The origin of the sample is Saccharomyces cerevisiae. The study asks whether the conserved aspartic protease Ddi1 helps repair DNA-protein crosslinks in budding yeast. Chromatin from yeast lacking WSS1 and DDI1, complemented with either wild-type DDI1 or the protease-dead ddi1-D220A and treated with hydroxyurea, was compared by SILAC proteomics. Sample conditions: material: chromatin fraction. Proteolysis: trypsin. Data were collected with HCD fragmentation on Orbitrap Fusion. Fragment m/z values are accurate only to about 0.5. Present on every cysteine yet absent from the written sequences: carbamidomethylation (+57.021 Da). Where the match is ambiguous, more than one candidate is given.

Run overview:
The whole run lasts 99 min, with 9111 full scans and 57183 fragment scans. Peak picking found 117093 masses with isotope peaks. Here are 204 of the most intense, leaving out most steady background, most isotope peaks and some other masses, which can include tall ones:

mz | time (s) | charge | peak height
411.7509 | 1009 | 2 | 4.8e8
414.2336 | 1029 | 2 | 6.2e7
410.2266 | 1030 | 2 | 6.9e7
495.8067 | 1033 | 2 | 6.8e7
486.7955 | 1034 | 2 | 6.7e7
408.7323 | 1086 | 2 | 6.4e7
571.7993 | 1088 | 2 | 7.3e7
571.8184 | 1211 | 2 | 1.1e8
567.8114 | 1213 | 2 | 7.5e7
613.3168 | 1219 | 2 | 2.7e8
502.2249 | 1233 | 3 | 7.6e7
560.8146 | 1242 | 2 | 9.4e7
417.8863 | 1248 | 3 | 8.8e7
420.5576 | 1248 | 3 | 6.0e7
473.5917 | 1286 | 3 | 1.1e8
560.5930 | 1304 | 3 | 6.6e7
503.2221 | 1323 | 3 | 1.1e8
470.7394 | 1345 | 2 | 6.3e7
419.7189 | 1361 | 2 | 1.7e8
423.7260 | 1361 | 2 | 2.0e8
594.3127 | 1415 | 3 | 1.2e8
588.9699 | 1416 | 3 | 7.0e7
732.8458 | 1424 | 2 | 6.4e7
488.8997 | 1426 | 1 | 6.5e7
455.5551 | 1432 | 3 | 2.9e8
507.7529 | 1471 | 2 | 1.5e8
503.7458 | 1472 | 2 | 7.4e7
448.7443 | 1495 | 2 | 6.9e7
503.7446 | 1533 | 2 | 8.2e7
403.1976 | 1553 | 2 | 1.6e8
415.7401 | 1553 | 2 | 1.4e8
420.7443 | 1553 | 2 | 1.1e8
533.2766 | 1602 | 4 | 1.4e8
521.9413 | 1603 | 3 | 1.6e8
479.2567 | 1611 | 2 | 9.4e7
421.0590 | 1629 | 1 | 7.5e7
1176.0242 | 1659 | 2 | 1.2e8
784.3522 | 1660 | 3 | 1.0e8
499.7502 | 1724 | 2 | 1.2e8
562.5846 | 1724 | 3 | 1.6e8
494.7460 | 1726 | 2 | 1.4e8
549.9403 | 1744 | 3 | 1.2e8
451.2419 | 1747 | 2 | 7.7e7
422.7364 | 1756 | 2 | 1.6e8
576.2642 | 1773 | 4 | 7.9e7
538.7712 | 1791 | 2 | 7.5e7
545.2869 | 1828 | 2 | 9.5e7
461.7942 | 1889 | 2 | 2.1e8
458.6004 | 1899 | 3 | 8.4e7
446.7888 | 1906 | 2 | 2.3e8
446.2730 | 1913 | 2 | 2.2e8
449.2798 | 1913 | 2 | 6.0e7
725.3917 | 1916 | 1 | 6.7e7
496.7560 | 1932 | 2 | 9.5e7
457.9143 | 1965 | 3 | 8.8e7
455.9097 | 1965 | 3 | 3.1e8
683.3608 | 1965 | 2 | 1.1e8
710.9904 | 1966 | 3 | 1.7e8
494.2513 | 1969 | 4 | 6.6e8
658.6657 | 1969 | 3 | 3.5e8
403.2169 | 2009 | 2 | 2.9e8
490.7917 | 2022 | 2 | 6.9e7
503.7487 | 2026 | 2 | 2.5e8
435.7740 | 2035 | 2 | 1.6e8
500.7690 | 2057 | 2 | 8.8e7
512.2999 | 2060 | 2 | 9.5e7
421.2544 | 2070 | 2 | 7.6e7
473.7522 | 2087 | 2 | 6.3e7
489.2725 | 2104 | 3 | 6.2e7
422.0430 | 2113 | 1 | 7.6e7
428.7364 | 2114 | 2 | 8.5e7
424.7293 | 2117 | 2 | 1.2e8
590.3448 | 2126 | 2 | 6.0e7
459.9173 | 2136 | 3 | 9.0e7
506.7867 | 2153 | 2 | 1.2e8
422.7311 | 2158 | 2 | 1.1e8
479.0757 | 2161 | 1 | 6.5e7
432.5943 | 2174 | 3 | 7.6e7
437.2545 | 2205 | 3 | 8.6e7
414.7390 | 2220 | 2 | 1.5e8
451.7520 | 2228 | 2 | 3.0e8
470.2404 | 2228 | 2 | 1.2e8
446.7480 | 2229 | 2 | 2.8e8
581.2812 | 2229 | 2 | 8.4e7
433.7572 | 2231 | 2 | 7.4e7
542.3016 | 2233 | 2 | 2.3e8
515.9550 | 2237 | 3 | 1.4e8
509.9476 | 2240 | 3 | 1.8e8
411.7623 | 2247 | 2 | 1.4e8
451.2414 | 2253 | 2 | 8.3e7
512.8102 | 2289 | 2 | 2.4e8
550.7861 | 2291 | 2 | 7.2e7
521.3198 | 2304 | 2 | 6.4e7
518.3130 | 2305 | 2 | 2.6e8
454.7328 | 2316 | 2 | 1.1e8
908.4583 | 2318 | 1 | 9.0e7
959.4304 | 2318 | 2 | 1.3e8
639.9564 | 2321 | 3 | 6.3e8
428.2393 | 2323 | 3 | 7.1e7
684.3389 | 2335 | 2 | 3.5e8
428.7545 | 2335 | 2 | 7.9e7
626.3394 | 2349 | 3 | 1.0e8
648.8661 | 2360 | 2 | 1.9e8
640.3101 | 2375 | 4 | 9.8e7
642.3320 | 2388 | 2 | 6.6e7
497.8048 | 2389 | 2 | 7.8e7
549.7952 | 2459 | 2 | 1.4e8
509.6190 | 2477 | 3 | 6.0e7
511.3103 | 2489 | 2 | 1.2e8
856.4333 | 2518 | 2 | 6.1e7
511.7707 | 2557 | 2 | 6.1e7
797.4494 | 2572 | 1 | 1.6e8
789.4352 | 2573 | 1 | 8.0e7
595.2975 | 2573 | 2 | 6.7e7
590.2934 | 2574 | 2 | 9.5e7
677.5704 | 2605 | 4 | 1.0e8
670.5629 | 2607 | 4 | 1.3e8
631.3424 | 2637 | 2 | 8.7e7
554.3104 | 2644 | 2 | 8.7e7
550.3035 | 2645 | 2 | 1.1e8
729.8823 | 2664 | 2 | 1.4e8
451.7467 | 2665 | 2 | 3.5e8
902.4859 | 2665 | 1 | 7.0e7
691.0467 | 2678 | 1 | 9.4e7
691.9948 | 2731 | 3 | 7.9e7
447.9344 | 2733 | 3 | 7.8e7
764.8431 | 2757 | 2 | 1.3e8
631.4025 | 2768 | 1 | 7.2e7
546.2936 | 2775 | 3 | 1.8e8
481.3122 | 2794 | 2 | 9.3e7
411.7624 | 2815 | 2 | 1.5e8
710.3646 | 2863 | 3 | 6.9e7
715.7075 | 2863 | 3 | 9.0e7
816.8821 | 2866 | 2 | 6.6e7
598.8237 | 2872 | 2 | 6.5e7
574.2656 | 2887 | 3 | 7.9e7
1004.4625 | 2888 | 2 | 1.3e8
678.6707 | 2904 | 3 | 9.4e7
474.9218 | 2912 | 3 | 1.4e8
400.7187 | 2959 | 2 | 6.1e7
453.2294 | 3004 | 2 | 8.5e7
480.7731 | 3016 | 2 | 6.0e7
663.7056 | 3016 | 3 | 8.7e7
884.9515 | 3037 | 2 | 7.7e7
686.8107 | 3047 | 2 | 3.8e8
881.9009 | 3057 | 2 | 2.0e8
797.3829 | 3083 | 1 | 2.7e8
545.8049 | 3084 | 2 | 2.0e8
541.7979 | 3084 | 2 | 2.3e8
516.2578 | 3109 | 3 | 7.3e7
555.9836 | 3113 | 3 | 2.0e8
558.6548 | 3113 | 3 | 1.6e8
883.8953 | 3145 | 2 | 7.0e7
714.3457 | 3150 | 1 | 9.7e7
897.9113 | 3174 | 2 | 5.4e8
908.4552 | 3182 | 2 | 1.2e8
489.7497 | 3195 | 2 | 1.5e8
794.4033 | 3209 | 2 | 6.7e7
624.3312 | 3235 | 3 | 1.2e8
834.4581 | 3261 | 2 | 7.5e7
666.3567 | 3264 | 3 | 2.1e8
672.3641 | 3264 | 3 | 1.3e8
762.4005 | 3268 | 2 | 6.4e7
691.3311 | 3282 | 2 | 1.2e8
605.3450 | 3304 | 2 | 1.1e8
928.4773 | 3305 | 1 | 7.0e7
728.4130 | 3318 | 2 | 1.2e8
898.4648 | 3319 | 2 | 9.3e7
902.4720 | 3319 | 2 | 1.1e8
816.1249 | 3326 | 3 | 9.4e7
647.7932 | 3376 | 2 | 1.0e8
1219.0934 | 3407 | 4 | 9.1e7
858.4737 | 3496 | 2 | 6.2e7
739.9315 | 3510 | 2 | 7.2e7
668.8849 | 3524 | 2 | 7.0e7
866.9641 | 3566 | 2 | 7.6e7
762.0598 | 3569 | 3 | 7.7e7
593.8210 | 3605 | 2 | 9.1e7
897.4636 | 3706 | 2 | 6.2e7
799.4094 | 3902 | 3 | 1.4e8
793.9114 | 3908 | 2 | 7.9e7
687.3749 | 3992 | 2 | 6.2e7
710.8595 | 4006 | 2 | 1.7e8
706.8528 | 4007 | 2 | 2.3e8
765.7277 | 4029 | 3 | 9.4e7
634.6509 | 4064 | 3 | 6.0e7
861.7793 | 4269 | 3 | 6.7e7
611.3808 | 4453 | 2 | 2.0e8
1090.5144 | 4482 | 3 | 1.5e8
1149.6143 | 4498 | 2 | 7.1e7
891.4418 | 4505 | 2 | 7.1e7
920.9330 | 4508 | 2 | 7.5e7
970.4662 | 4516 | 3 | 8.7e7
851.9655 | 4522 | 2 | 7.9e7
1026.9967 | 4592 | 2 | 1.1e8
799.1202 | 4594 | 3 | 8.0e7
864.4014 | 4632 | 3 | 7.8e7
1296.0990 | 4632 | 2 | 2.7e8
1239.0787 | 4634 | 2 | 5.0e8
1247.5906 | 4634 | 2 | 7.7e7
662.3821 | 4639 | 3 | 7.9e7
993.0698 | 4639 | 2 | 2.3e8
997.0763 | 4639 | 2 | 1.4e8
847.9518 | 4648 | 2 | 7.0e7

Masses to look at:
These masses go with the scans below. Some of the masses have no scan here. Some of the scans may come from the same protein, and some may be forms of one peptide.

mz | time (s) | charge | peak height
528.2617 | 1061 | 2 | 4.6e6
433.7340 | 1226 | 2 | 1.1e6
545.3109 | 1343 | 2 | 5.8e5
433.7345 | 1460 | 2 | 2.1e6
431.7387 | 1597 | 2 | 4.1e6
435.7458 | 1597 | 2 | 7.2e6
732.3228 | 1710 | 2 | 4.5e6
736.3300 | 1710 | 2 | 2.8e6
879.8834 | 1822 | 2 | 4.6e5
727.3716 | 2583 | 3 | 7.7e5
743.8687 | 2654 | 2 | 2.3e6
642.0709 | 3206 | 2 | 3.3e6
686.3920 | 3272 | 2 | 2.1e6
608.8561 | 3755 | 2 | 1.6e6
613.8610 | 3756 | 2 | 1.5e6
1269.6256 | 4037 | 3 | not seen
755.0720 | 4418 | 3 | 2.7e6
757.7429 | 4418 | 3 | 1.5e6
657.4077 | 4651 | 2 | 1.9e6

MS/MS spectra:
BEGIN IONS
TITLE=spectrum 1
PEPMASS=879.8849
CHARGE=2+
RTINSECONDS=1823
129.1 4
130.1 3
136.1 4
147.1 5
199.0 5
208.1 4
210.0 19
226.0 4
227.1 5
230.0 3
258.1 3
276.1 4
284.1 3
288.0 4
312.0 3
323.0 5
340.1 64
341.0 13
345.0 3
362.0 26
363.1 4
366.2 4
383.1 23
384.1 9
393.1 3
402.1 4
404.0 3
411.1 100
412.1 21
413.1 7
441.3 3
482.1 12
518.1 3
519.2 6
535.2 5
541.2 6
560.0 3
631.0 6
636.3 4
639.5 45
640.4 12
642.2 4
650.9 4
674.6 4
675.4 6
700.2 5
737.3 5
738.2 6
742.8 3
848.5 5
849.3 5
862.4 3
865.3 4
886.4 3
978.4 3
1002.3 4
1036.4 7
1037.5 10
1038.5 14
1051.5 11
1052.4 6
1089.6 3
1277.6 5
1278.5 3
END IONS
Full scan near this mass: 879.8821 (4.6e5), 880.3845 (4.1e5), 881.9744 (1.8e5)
Potential peptides:
1) [-17.0265]-QNNAAPEGEQTTCVEK, very strong, 99%
Assignments:
m/z 411.1: b4+
m/z 340.1: b3+
m/z 639.5: y11++
m/z 383.1: a4+
m/z 412.1: b4+ iso1
m/z 482.1: b5+
m/z 1051.5: y9+
m/z 1052.4: y9+ iso1
m/z 323.0: b3-NH3+
m/z 147.1: y1+
m/z 1277.6: y11+
m/z 737.3: y6+
m/z 535.2: y4+
m/z 636.3: y5+
m/z 226.0: b2+
m/z 865.3: y7+
m/z 129.1: y1-H2O+
m/z 208.1: b2-H2O+
m/z 276.1: y2+
m/z 518.1: y4-NH3+
m/z 258.1: y2-H2O+
m/z 393.1: b4-H2O+
m/z 1278.5: y11+ iso1

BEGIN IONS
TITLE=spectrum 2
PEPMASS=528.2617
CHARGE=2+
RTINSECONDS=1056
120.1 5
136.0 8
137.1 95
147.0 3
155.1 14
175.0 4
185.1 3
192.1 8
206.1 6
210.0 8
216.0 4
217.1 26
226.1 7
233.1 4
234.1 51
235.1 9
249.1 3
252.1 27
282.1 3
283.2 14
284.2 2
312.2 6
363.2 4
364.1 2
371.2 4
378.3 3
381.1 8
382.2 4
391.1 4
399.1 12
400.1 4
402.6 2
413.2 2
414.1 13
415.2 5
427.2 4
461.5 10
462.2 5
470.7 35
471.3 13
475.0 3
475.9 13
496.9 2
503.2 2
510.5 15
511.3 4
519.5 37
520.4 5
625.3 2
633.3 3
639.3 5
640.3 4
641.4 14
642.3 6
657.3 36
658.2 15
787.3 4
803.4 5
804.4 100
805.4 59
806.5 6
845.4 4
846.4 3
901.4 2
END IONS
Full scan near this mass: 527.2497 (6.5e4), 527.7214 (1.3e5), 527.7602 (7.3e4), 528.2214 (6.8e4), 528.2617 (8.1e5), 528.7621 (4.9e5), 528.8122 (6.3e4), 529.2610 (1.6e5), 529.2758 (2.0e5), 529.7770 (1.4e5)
Potential peptides:
1) DK[+8.0142]FENMGAK[+8.0142], very strong, 99%
Assignments:
m/z 804.4: y7+
m/z 137.1: y1-H2O+
m/z 805.4: y7+ iso1
m/z 234.1: b2-H2O+
m/z 519.5: p-H2O++
m/z 657.3: y6+
m/z 470.7: y8++
m/z 252.1: b2+
m/z 658.2: y6+ iso1
m/z 283.2: y3+
m/z 155.1: y1+
m/z 414.1: y4+
m/z 399.1: b3+
m/z 381.1: b3-H2O+
m/z 226.1: y2+
m/z 642.3: b5+
m/z 120.1: Imm-F
m/z 415.2: y4+ iso1
m/z 639.3: y6-H2O+
m/z 787.3: y7-NH3+
m/z 371.2: a3+
m/z 400.1: b3+ iso1
m/z 901.4: b8+
m/z 625.3: b5-NH3+

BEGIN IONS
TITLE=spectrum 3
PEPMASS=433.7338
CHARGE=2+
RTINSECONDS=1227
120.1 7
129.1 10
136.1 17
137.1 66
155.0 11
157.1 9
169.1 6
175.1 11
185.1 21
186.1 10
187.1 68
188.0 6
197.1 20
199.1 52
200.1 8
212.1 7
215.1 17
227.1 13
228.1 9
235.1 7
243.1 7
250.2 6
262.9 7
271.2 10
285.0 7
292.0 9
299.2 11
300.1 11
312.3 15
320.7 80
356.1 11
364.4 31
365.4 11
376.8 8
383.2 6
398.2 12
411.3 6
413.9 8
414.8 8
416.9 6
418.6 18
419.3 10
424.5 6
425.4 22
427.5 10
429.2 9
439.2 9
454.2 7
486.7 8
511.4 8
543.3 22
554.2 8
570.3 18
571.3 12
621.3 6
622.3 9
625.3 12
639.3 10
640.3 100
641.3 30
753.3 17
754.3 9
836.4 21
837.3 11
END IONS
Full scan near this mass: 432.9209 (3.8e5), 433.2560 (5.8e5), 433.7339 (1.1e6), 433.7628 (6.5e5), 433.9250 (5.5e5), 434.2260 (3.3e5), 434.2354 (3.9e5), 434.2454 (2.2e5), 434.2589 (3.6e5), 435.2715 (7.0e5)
Potential peptides:
1) ILPNEDR[+10.0083], very strong, 99%
Assignments:
m/z 640.3: y5+
m/z 320.7: y5++
m/z 199.1: a2+
m/z 641.3: y5+ iso1
m/z 543.3: y4+
m/z 185.1: y1+
m/z 753.3: y6+
m/z 227.1: b2+
m/z 300.1: y2+
m/z 622.3: y5-H2O+
m/z 429.2: y3+
m/z 754.3: y6+ iso1
m/z 411.3: y3-H2O+

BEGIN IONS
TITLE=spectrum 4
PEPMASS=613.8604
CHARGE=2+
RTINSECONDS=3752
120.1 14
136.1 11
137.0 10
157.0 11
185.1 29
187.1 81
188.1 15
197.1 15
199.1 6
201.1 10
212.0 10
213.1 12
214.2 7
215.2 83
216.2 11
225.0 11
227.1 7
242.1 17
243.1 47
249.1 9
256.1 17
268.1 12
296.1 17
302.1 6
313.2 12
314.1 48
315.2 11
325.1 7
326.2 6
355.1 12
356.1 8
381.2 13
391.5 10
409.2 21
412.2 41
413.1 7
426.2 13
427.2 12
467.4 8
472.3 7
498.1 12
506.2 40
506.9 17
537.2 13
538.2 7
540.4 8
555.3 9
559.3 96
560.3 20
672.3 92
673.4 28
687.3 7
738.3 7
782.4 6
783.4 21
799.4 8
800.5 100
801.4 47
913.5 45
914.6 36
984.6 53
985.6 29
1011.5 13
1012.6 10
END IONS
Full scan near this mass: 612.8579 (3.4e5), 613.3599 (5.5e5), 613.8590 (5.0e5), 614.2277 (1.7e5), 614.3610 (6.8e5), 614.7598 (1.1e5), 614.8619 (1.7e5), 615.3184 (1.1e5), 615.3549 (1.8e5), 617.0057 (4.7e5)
Potential peptides:
1) ELALQIFGVAR[+10.0083], very strong, 99%
Assignments:
m/z 800.5: y7+
m/z 559.3: y5+
m/z 672.3: y6+
m/z 215.2: a2+
m/z 984.6: y9+
m/z 314.1: b3+
m/z 243.1: b2+
m/z 801.4: y7+ iso1
m/z 913.5: y8+
m/z 412.2: y4+
m/z 985.6: y9+ iso1
m/z 185.1: y1+
m/z 673.4: y6+ iso1
m/z 783.4: y7-NH3+
m/z 409.2: b4-H2O+
m/z 560.3: y5+ iso1
m/z 256.1: y2+
m/z 296.1: b3-H2O+
m/z 120.1: Imm-F
m/z 537.2: b5-H2O+
m/z 355.1: y3+
m/z 427.2: b4+
m/z 225.0: b2-H2O+
m/z 555.3: b5+
m/z 413.1: y4+ iso1
m/z 782.4: y7-H2O+

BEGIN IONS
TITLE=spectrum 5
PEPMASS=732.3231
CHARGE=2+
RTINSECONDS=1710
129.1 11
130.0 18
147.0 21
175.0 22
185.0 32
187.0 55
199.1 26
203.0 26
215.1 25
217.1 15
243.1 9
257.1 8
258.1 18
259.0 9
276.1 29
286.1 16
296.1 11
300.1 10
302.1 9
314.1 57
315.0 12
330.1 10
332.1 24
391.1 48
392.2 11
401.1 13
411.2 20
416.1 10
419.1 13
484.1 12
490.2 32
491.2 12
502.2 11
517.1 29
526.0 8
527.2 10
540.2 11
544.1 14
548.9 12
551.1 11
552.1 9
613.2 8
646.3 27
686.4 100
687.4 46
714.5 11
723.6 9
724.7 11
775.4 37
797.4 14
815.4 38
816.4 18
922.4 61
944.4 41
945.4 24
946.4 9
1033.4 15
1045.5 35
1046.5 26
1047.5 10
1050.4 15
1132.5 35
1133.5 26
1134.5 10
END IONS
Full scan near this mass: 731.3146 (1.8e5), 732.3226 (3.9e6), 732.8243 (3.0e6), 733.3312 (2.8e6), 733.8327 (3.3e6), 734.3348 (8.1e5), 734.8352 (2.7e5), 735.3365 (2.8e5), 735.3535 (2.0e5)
Potential peptides:
1) DSESTEEPVVDEK, very strong, 99%
Assignments:
m/z 686.4: y6+
m/z 314.1: b3-H2O+
m/z 391.1: y3+
m/z 687.4: y6+ iso1
m/z 944.4: y8+
m/z 815.4: y7+
m/z 1132.5: y10+
m/z 1045.5: y9+
m/z 490.2: y4+
m/z 185.0: b2-H2O+
m/z 276.1: y2+
m/z 1133.5: y10+ iso1
m/z 1046.5: y9+ iso1
m/z 203.0: b2+
m/z 332.1: b3+
m/z 945.4: y8+ iso1
m/z 175.0: a2+
m/z 147.0: y1+
m/z 258.1: y2-H2O+
m/z 130.0: y1-NH3+
m/z 816.4: y7+ iso1
m/z 797.4: y7-H2O+
m/z 419.1: b4+
m/z 401.1: b4-H2O+
m/z 491.2: y4+ iso1
m/z 502.2: b5-H2O+
m/z 129.1: y1-H2O+
m/z 392.2: y3+ iso1

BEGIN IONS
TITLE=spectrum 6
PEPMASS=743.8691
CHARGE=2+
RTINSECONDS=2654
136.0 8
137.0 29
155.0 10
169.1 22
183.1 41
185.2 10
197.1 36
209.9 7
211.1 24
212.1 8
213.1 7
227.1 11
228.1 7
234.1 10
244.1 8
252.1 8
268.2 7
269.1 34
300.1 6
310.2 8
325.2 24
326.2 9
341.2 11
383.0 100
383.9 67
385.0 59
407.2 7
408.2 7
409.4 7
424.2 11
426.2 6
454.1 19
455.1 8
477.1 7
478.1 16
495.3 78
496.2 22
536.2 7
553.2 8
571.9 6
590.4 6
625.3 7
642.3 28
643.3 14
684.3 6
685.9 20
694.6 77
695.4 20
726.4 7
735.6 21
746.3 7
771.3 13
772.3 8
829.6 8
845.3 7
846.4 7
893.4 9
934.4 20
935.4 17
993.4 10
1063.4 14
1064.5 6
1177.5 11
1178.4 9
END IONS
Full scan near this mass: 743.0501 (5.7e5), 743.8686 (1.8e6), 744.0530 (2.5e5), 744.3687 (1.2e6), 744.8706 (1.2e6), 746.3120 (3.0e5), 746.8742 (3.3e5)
Potential peptides:
1) VPLNEYEFPENK[+8.0142], very strong, 99%
Assignments:
m/z 495.3: y4+
m/z 694.6: y11++
m/z 197.1: b2+
m/z 269.1: y2+
m/z 137.0: y1-H2O+
m/z 642.3: y5+
m/z 169.1: a2+
m/z 496.2: y4+ iso1
m/z 934.4: y7+
m/z 478.1: y4-NH3+
m/z 1063.4: y8+
m/z 643.3: y5+ iso1
m/z 771.3: y6+
m/z 424.2: b4+
m/z 1177.5: y9+
m/z 155.0: y1+
m/z 1178.4: y9+ iso1
m/z 252.1: y2-NH3+
m/z 772.3: y6+ iso1
m/z 553.2: b5+
m/z 310.2: b3+
m/z 136.0: Imm-Y
m/z 477.1: y4-H2O+
m/z 407.2: b4-NH3+
m/z 845.3: b7+
m/z 625.3: y5-NH3+
m/z 536.2: b5-NH3+
m/z 1064.5: y8+ iso1

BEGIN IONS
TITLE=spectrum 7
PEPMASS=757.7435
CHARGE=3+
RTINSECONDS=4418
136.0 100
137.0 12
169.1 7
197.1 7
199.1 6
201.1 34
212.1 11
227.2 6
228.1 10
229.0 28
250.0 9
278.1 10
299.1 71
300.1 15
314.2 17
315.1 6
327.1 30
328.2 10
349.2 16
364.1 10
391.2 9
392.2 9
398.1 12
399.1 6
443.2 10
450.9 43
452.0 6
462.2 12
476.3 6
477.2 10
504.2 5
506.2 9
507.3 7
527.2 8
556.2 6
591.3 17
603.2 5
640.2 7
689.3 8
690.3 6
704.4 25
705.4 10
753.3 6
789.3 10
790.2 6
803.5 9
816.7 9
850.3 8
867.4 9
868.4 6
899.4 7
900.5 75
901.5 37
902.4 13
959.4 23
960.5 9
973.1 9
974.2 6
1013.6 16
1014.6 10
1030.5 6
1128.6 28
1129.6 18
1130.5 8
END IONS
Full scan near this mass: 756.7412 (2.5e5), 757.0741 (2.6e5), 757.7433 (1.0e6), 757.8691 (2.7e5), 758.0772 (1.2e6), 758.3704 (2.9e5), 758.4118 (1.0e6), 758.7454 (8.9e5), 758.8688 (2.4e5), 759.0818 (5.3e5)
Potential peptides:
1) YYAELLNYIDLPVLELHGK[+8.0142], very strong, 99%
Assignments:
m/z 136.0: Imm-Y
m/z 900.5: y8+
m/z 299.1: a2+
m/z 450.9: y8++
m/z 901.5: y8+ iso1
m/z 327.1: b2+
m/z 1128.6: y10+
m/z 704.4: y6+
m/z 1129.6: y10+ iso1
m/z 591.3: y5+
m/z 1013.6: y9+
m/z 349.2: y3+
m/z 462.2: y4+
m/z 398.1: b3+
m/z 212.1: y2+
m/z 1014.6: y9+ iso1
m/z 705.4: y6+ iso1
m/z 816.7: y14++
m/z 973.1: y17++
m/z 803.5: y7+
m/z 867.4: b7+
m/z 527.2: b4+
m/z 850.3: b7-NH3+
m/z 640.2: b5+
m/z 753.3: b6+
m/z 868.4: b7+ iso1

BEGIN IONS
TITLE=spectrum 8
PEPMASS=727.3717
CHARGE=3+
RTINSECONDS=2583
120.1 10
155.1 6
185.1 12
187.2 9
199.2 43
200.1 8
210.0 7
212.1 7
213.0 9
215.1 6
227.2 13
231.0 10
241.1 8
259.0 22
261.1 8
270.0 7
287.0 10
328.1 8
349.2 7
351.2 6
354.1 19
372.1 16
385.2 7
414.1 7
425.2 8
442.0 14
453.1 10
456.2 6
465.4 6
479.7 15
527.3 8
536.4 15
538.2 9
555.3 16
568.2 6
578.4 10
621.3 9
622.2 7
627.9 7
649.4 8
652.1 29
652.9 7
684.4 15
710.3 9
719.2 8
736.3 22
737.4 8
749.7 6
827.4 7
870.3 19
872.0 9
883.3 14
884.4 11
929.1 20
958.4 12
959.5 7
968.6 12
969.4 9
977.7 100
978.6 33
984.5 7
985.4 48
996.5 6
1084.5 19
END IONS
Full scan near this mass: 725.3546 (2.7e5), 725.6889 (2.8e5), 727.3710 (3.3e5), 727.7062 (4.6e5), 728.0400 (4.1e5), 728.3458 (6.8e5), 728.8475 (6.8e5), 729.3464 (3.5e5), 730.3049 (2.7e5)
Potential peptides:
1) ILPNEDRQSMLFSATQTTK, very strong, 99%
Assignments:
m/z 977.7: y17++
m/z 199.2: a2+
m/z 652.1: y17+++
m/z 736.3: y7+
m/z 929.1: y16++
m/z 555.3: y10-H2O++
m/z 883.3: y8+
m/z 227.2: b2+
m/z 968.6: y17-H2O++
m/z 578.4: y5+
m/z 120.1: Imm-F
m/z 231.0: y2-NH3+
m/z 872.0: y15++
m/z 527.3: b9++
m/z 649.4: y6+ or b11++
m/z 737.4: y7+ iso1
m/z 349.2: y3+
m/z 996.5: y9+

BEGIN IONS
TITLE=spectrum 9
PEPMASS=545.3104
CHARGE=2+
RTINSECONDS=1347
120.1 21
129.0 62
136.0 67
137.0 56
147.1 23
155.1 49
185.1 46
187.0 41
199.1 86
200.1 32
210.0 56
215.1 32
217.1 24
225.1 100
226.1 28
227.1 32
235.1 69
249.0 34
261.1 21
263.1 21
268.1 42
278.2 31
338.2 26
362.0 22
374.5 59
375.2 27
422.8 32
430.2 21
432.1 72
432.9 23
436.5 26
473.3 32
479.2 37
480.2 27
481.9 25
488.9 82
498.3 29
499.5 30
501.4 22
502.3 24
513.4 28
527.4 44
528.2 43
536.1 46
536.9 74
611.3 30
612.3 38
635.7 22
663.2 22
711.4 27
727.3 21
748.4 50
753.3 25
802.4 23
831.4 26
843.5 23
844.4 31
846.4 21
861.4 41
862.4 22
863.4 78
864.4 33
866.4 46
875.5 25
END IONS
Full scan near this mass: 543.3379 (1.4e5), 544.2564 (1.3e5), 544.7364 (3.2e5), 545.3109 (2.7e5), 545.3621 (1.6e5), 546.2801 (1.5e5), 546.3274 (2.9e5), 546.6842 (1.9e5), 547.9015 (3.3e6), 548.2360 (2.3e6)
Potential peptides:
1) LLDHLQNTK[+8.0142], very strong, 99%
Assignments:
m/z 199.1: a2+
m/z 488.9: y8++
m/z 863.4: y7+
m/z 748.4: y6+
m/z 155.1: y1+
m/z 536.1: p-H2O++
m/z 479.2: b4+
m/z 864.4: y7+ iso1
m/z 227.1: b2+
m/z 611.3: y5+
m/z 498.3: y4+
m/z 846.4: y7-NH3+

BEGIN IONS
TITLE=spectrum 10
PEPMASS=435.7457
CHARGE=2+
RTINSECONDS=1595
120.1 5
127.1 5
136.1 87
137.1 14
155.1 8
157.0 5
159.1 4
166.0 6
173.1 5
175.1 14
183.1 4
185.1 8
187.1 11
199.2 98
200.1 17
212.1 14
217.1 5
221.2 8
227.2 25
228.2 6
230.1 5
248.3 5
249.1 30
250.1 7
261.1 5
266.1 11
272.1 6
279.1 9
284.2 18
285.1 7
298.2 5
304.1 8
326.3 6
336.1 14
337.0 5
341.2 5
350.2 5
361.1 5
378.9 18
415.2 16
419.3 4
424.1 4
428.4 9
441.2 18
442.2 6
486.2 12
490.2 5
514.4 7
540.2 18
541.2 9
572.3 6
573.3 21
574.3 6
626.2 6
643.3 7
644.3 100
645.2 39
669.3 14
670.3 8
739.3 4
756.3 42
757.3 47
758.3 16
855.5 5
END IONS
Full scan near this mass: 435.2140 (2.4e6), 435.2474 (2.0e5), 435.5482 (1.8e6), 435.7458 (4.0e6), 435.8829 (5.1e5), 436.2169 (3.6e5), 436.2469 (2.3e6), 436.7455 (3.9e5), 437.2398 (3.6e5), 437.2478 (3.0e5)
Potential peptides:
1) LLASAMEK[+8.0142], very strong, 99%
Assignments:
m/z 644.3: y6+
m/z 199.2: a2+
m/z 757.3: y7+
m/z 645.2: y6+ iso1
m/z 227.2: b2+
m/z 573.3: y5+
m/z 284.2: y2+
m/z 415.2: y3+
m/z 758.3: y7+ iso1
m/z 486.2: y4+
m/z 266.1: y2-H2O+
m/z 155.1: y1+
m/z 574.3: y5+ iso1
m/z 626.2: y6-H2O+
m/z 298.2: b3+
m/z 739.3: y7-H2O+

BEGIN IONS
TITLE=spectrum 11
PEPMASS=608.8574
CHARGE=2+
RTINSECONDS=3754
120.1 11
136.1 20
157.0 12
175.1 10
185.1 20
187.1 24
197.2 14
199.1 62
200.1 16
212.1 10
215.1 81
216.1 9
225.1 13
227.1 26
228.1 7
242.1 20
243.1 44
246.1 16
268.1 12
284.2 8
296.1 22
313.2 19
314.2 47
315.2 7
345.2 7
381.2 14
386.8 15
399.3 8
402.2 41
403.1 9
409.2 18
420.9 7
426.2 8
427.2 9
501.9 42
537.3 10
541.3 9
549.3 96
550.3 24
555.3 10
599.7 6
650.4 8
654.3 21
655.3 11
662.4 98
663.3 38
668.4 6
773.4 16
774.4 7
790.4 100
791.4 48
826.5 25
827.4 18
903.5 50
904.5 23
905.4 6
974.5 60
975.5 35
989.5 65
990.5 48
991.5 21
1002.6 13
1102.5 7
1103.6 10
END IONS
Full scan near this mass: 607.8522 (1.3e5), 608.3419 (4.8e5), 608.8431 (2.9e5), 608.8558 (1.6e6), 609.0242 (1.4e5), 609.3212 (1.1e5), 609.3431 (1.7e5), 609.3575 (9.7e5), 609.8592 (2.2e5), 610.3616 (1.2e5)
Relative to scan 4, the neutral mass is about 10.01 Da lighter. Shared peaks include scan 4's b2+, b3+, b4+ and b5+. Moved by the same mass: that scan's y1+ to 175.1, y2+ to 246.1, y3+ to 345.2, y4+ to 402.2, y5+ to 549.3.
Potential peptides:
1) ELALQIFGVAR, very strong, 99%
Assignments:
m/z 790.4: y7+
m/z 662.4: y6+
m/z 549.3: y5+
m/z 215.1: a2+
m/z 974.5: y9+
m/z 903.5: y8+
m/z 791.4: y7+ iso1
m/z 314.2: b3+
m/z 243.1: b2+
m/z 402.2: y4+
m/z 663.3: y6+ iso1
m/z 975.5: y9+ iso1
m/z 550.3: y5+ iso1
m/z 904.5: y8+ iso1
m/z 296.1: b3-H2O+
m/z 409.2: b4-H2O+
m/z 246.1: y2+
m/z 773.4: y7-NH3+
m/z 225.1: b2-H2O+
m/z 157.0: y1-H2O+
m/z 120.1: Imm-F
m/z 555.3: b5+
m/z 537.3: b5-H2O+
m/z 175.1: y1+
m/z 427.2: b4+
m/z 403.1: y4+ iso1
m/z 399.3: a4+
m/z 650.4: b6-H2O+
m/z 774.4: y7-NH3+ iso1
m/z 345.2: y3+
m/z 599.7: p-H2O++
m/z 668.4: b6+

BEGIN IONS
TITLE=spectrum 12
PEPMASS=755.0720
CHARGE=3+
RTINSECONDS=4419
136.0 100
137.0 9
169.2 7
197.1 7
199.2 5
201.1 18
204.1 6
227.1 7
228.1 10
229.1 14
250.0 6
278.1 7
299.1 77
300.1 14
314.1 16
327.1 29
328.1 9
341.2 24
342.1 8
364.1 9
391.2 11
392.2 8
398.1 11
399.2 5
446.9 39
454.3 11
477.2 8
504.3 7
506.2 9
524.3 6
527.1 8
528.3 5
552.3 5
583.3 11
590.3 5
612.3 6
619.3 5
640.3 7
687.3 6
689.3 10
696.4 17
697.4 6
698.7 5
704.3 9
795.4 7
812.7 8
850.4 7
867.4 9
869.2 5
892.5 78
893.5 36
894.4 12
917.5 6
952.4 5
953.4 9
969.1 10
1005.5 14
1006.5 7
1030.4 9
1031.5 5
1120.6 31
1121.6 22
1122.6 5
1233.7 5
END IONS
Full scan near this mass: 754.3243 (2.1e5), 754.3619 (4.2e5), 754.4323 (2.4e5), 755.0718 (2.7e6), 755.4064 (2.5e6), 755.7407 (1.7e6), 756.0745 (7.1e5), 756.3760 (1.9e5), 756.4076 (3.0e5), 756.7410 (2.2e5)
Compared with scan 7, the neutral mass is about 8.01 Da lighter. The peaks in common include scan 7's b2+, b3+, b4+, b5+ and b7+. Moved by the same mass: that scan's y2+ to 204.1, y3+ to 341.2, y4+ to 454.3, y5+ to 583.3, y6+ to 696.4.
Potential peptides:
1) YYAELLNYIDLPVLELHGK, very strong, 99%
Assignments:
m/z 136.0: Imm-Y
m/z 892.5: y8+
m/z 299.1: a2+
m/z 446.9: y8++
m/z 893.5: y8+ iso1
m/z 1120.6: y10+
m/z 327.1: b2+
m/z 341.2: y3+
m/z 1121.6: y10+ iso1
m/z 696.4: y6+
m/z 1005.5: y9+
m/z 398.1: b3+
m/z 583.3: y5+
m/z 454.3: y4+
m/z 969.1: y17++
m/z 228.1: y4++
m/z 867.4: b7+
m/z 1030.4: b8+
m/z 527.1: b4+
m/z 812.7: y14++
m/z 640.3: b5+
m/z 1006.5: y9+ iso1
m/z 795.4: y7+
m/z 850.4: b7-NH3+
m/z 204.1: y2+
m/z 612.3: a5+
m/z 697.4: y6+ iso1
m/z 1031.5: b8+ iso1
m/z 869.2: y15++
m/z 1233.7: y11+

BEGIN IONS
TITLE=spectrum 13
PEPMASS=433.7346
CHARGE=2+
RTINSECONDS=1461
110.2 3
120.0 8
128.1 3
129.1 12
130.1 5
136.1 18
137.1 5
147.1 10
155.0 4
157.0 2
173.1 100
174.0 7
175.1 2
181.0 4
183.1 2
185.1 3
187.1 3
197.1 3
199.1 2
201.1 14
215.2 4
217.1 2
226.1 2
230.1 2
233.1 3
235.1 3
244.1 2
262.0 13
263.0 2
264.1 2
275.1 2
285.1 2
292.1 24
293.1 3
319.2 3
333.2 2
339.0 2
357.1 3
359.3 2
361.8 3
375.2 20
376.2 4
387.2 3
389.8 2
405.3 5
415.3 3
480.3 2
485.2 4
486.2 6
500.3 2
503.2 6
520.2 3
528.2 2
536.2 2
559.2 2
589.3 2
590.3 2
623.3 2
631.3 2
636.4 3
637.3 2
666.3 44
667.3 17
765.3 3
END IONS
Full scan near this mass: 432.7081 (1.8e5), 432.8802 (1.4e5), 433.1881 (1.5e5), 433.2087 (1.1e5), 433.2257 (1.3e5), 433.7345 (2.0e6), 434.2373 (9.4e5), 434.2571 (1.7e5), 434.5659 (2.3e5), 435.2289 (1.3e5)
Potential peptides:
1) TVYQIDK, very strong, 99%
Assignments:
m/z 173.1: a2+
m/z 666.3: y5+
m/z 375.2: y3+
m/z 136.1: Imm-Y
m/z 667.3: y5+ iso1
m/z 201.1: b2+
m/z 262.0: y2+
m/z 129.1: y1-H2O+
m/z 147.1: y1+
m/z 503.2: y4+
m/z 486.2: y4-NH3+
m/z 485.2: y4-H2O+
m/z 376.2: y3+ iso1
m/z 357.1: y3-H2O+
m/z 765.3: y6+
m/z 244.1: y2-H2O+
m/z 183.1: b2-H2O+

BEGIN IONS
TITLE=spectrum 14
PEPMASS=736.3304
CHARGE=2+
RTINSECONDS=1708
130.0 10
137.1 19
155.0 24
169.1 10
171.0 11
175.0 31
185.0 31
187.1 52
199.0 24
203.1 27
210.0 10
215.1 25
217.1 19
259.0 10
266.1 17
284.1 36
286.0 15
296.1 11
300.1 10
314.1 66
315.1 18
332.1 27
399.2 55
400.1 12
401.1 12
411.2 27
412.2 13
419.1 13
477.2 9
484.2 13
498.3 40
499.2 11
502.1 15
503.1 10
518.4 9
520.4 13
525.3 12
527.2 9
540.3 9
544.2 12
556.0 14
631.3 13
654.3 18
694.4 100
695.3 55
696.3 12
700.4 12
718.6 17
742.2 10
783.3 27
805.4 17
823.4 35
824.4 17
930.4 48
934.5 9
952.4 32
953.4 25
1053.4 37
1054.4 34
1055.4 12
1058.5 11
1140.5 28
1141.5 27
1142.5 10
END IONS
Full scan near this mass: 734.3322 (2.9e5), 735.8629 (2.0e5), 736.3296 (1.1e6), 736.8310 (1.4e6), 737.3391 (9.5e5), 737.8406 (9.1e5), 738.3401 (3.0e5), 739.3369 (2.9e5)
Relative to scan 5, the neutral mass is about 8.01 Da heavier. Recurring here: that scan's b2+, b3+ and b4+. Shifted by that mass: that scan's y1+ to 155.0, y2+ to 284.1, y3+ to 399.2, y4+ to 498.3, y6+ to 694.4.
Potential peptides:
1) DSESTEEPVVDEK[+8.0142], very strong, 99%
Assignments:
m/z 694.4: y6+
m/z 314.1: b3-H2O+
m/z 399.2: y3+
m/z 695.3: y6+ iso1
m/z 498.3: y4+
m/z 1053.4: y9+
m/z 284.1: y2+
m/z 823.4: y7+
m/z 952.4: y8+
m/z 175.0: a2+
m/z 185.0: b2-H2O+
m/z 1140.5: y10+
m/z 332.1: b3+
m/z 203.1: b2+
m/z 953.4: y8+ iso1
m/z 155.0: y1+
m/z 137.1: y1-H2O+
m/z 824.4: y7+ iso1
m/z 266.1: y2-H2O+
m/z 805.4: y7-H2O+
m/z 502.1: b5-H2O+
m/z 419.1: b4+
m/z 400.1: y3+ iso1
m/z 499.2: y4+ iso1

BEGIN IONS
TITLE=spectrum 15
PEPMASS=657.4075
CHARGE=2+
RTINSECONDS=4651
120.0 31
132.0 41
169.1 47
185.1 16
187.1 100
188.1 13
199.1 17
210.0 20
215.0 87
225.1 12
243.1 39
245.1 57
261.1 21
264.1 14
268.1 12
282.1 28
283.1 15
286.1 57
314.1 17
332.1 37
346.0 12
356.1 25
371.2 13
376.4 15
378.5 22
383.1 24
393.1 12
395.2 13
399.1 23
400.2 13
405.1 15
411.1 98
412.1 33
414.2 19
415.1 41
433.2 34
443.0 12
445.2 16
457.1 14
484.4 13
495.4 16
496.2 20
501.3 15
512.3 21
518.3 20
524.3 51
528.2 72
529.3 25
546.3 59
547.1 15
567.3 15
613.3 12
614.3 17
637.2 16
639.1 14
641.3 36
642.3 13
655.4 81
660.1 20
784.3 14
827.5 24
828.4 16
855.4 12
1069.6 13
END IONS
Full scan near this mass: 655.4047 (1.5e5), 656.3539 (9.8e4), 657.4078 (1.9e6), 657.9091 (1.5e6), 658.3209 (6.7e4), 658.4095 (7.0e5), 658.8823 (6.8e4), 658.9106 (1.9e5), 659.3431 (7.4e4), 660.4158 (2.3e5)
Potential peptides:
1) TLAFLIPAIELL, very strong, 99%
Assignments:
m/z 187.1: a2+
m/z 215.0: b2+
m/z 655.4: y6+
m/z 528.2: b5-H2O+
m/z 546.3: b5+
m/z 245.1: y2+
m/z 286.1: b3+
m/z 415.1: b4-H2O+
m/z 132.0: y1+
m/z 641.3: b6-H2O+
m/z 433.2: b4+
m/z 120.0: Imm-F
m/z 356.1: y3-H2O+
m/z 529.3: b5-H2O+ iso1
m/z 827.5: b8+
m/z 518.3: a5+
m/z 828.4: b8+ iso1
m/z 547.1: b5+ iso1
m/z 405.1: a4+
m/z 1069.6: b10+
m/z 642.3: b6-H2O+ iso1
m/z 268.1: b3-H2O+

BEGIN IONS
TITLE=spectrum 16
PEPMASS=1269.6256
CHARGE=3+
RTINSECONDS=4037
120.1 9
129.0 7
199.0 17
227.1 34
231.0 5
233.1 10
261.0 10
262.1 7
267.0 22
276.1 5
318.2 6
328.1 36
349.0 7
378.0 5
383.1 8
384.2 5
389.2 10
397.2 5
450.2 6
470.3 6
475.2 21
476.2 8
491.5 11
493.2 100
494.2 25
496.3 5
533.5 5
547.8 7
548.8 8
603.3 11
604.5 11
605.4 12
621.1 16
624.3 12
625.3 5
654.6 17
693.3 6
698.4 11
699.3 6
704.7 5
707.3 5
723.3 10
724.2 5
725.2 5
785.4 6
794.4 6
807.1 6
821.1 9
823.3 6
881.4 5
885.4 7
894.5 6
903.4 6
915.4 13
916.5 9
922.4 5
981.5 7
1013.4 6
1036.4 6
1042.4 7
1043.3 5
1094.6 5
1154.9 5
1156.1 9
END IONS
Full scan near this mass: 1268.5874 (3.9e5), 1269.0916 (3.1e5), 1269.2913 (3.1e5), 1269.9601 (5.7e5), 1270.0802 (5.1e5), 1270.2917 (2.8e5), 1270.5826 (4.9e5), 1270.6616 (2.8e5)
Potential peptides:
1) ISLRPGPLFINVVPETDNSTADGLEQGYVVCDSDK with an M+1 precursor, strong, 85%
Assignments:
m/z 493.2: y8++
m/z 654.6: b12++
m/z 624.3: y5+ or b6+
m/z 491.5: b9++
m/z 233.1: y4++
m/z 723.3: y6+
m/z 120.1: Imm-F
m/z 981.5: b9+
m/z 1042.4: y9+
m/z 349.0: y3+
m/z 547.8: b10++
m/z 129.0: y1-H2O+
m/z 470.3: b4+
m/z 1094.6: b10+
m/z 1043.3: y9+ iso1
m/z 724.2: y6+ iso1
m/z 922.4: y17++

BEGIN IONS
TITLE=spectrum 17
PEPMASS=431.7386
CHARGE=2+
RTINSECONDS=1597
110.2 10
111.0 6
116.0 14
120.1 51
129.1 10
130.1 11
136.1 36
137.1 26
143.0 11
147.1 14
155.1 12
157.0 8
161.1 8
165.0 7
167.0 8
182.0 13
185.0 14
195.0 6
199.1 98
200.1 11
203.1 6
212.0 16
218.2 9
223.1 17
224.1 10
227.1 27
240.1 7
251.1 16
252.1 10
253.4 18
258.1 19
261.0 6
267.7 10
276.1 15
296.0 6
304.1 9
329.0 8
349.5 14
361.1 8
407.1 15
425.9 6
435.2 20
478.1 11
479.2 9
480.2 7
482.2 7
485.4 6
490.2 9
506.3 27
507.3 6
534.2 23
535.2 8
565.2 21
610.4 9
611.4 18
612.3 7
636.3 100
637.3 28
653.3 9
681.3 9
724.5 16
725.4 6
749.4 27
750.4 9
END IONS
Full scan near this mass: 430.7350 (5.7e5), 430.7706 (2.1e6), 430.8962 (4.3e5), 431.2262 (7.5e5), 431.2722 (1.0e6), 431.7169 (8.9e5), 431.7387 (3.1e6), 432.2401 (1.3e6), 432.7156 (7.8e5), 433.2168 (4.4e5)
Relative to scan 10, this peptide measures about 8.01 Da lighter. Recurring here: that scan's b2+. Moved by the same mass: scan 10's y1+ to 147.1, y2+ to 276.1, y3+ to 407.1, y4+ to 478.1, y5+ to 565.2.
Potential peptides:
1) LLASAMEK, very strong, 99%
Assignments:
m/z 636.3: y6+
m/z 199.1: a2+
m/z 637.3: y6+ iso1
m/z 749.4: y7+
m/z 227.1: b2+
m/z 565.2: y5+
m/z 258.1: y2-H2O+
m/z 276.1: y2+
m/z 407.1: y3+
m/z 147.1: y1+
m/z 130.1: y1-NH3+
m/z 478.1: y4+
m/z 129.1: y1-H2O+
m/z 750.4: y7+ iso1

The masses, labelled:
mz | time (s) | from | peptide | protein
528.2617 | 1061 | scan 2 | DK[+8.0142]FENMGAK[+8.0142] | HSP60
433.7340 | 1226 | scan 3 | ILPNEDR[+10.0083] | HAS1
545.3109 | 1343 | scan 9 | LLDHLQNTK[+8.0142] | HAS1
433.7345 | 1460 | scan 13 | TVYQIDK | HAS1
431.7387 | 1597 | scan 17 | LLASAMEK | HSP60
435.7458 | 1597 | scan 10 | LLASAMEK[+8.0142] | HSP60
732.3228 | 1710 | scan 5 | DSESTEEPVVDEK | HAS1
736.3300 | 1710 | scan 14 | DSESTEEPVVDEK[+8.0142] | HAS1
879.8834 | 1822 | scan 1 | [-17.0265]-QNNAAPEGEQTTCVEK | HAS1
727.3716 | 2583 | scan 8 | ILPNEDRQSMLFSATQTTK | HAS1
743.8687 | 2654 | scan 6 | VPLNEYEFPENK[+8.0142] | HAS1
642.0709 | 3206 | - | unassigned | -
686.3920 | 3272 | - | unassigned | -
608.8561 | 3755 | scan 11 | ELALQIFGVAR | HAS1
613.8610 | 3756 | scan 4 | ELALQIFGVAR[+10.0083] | HAS1
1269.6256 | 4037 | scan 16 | ISLRPGPLFINVVPETDNSTADGLEQGYVVCDSDK with an M+1 precursor | HAS1
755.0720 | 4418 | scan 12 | YYAELLNYIDLPVLELHGK | HAS1
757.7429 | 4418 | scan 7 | YYAELLNYIDLPVLELHGK[+8.0142] | HAS1
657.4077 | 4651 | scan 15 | TLAFLIPAIELL | HAS1

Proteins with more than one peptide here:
- Scans 1, 3, 4, 5, 6, 7, 8, 9, 11, 12, 13, 14, 15 and 16: 11 peptides of ATP-dependent RNA helicase HAS1 (HAS1, Q03532). These scans cover residues 11-23, 28-43, 93-104, 125-135, 175-183, 216-234, 241-275, 304-322, 410-421 and 461-467 of its 505 residues.
- Scans 2, 10 and 17: 2 peptides of Heat shock protein 60, mitochondrial (HSP60, P19882). These scans cover residues 85-93 and 182-189 of its 572 residues.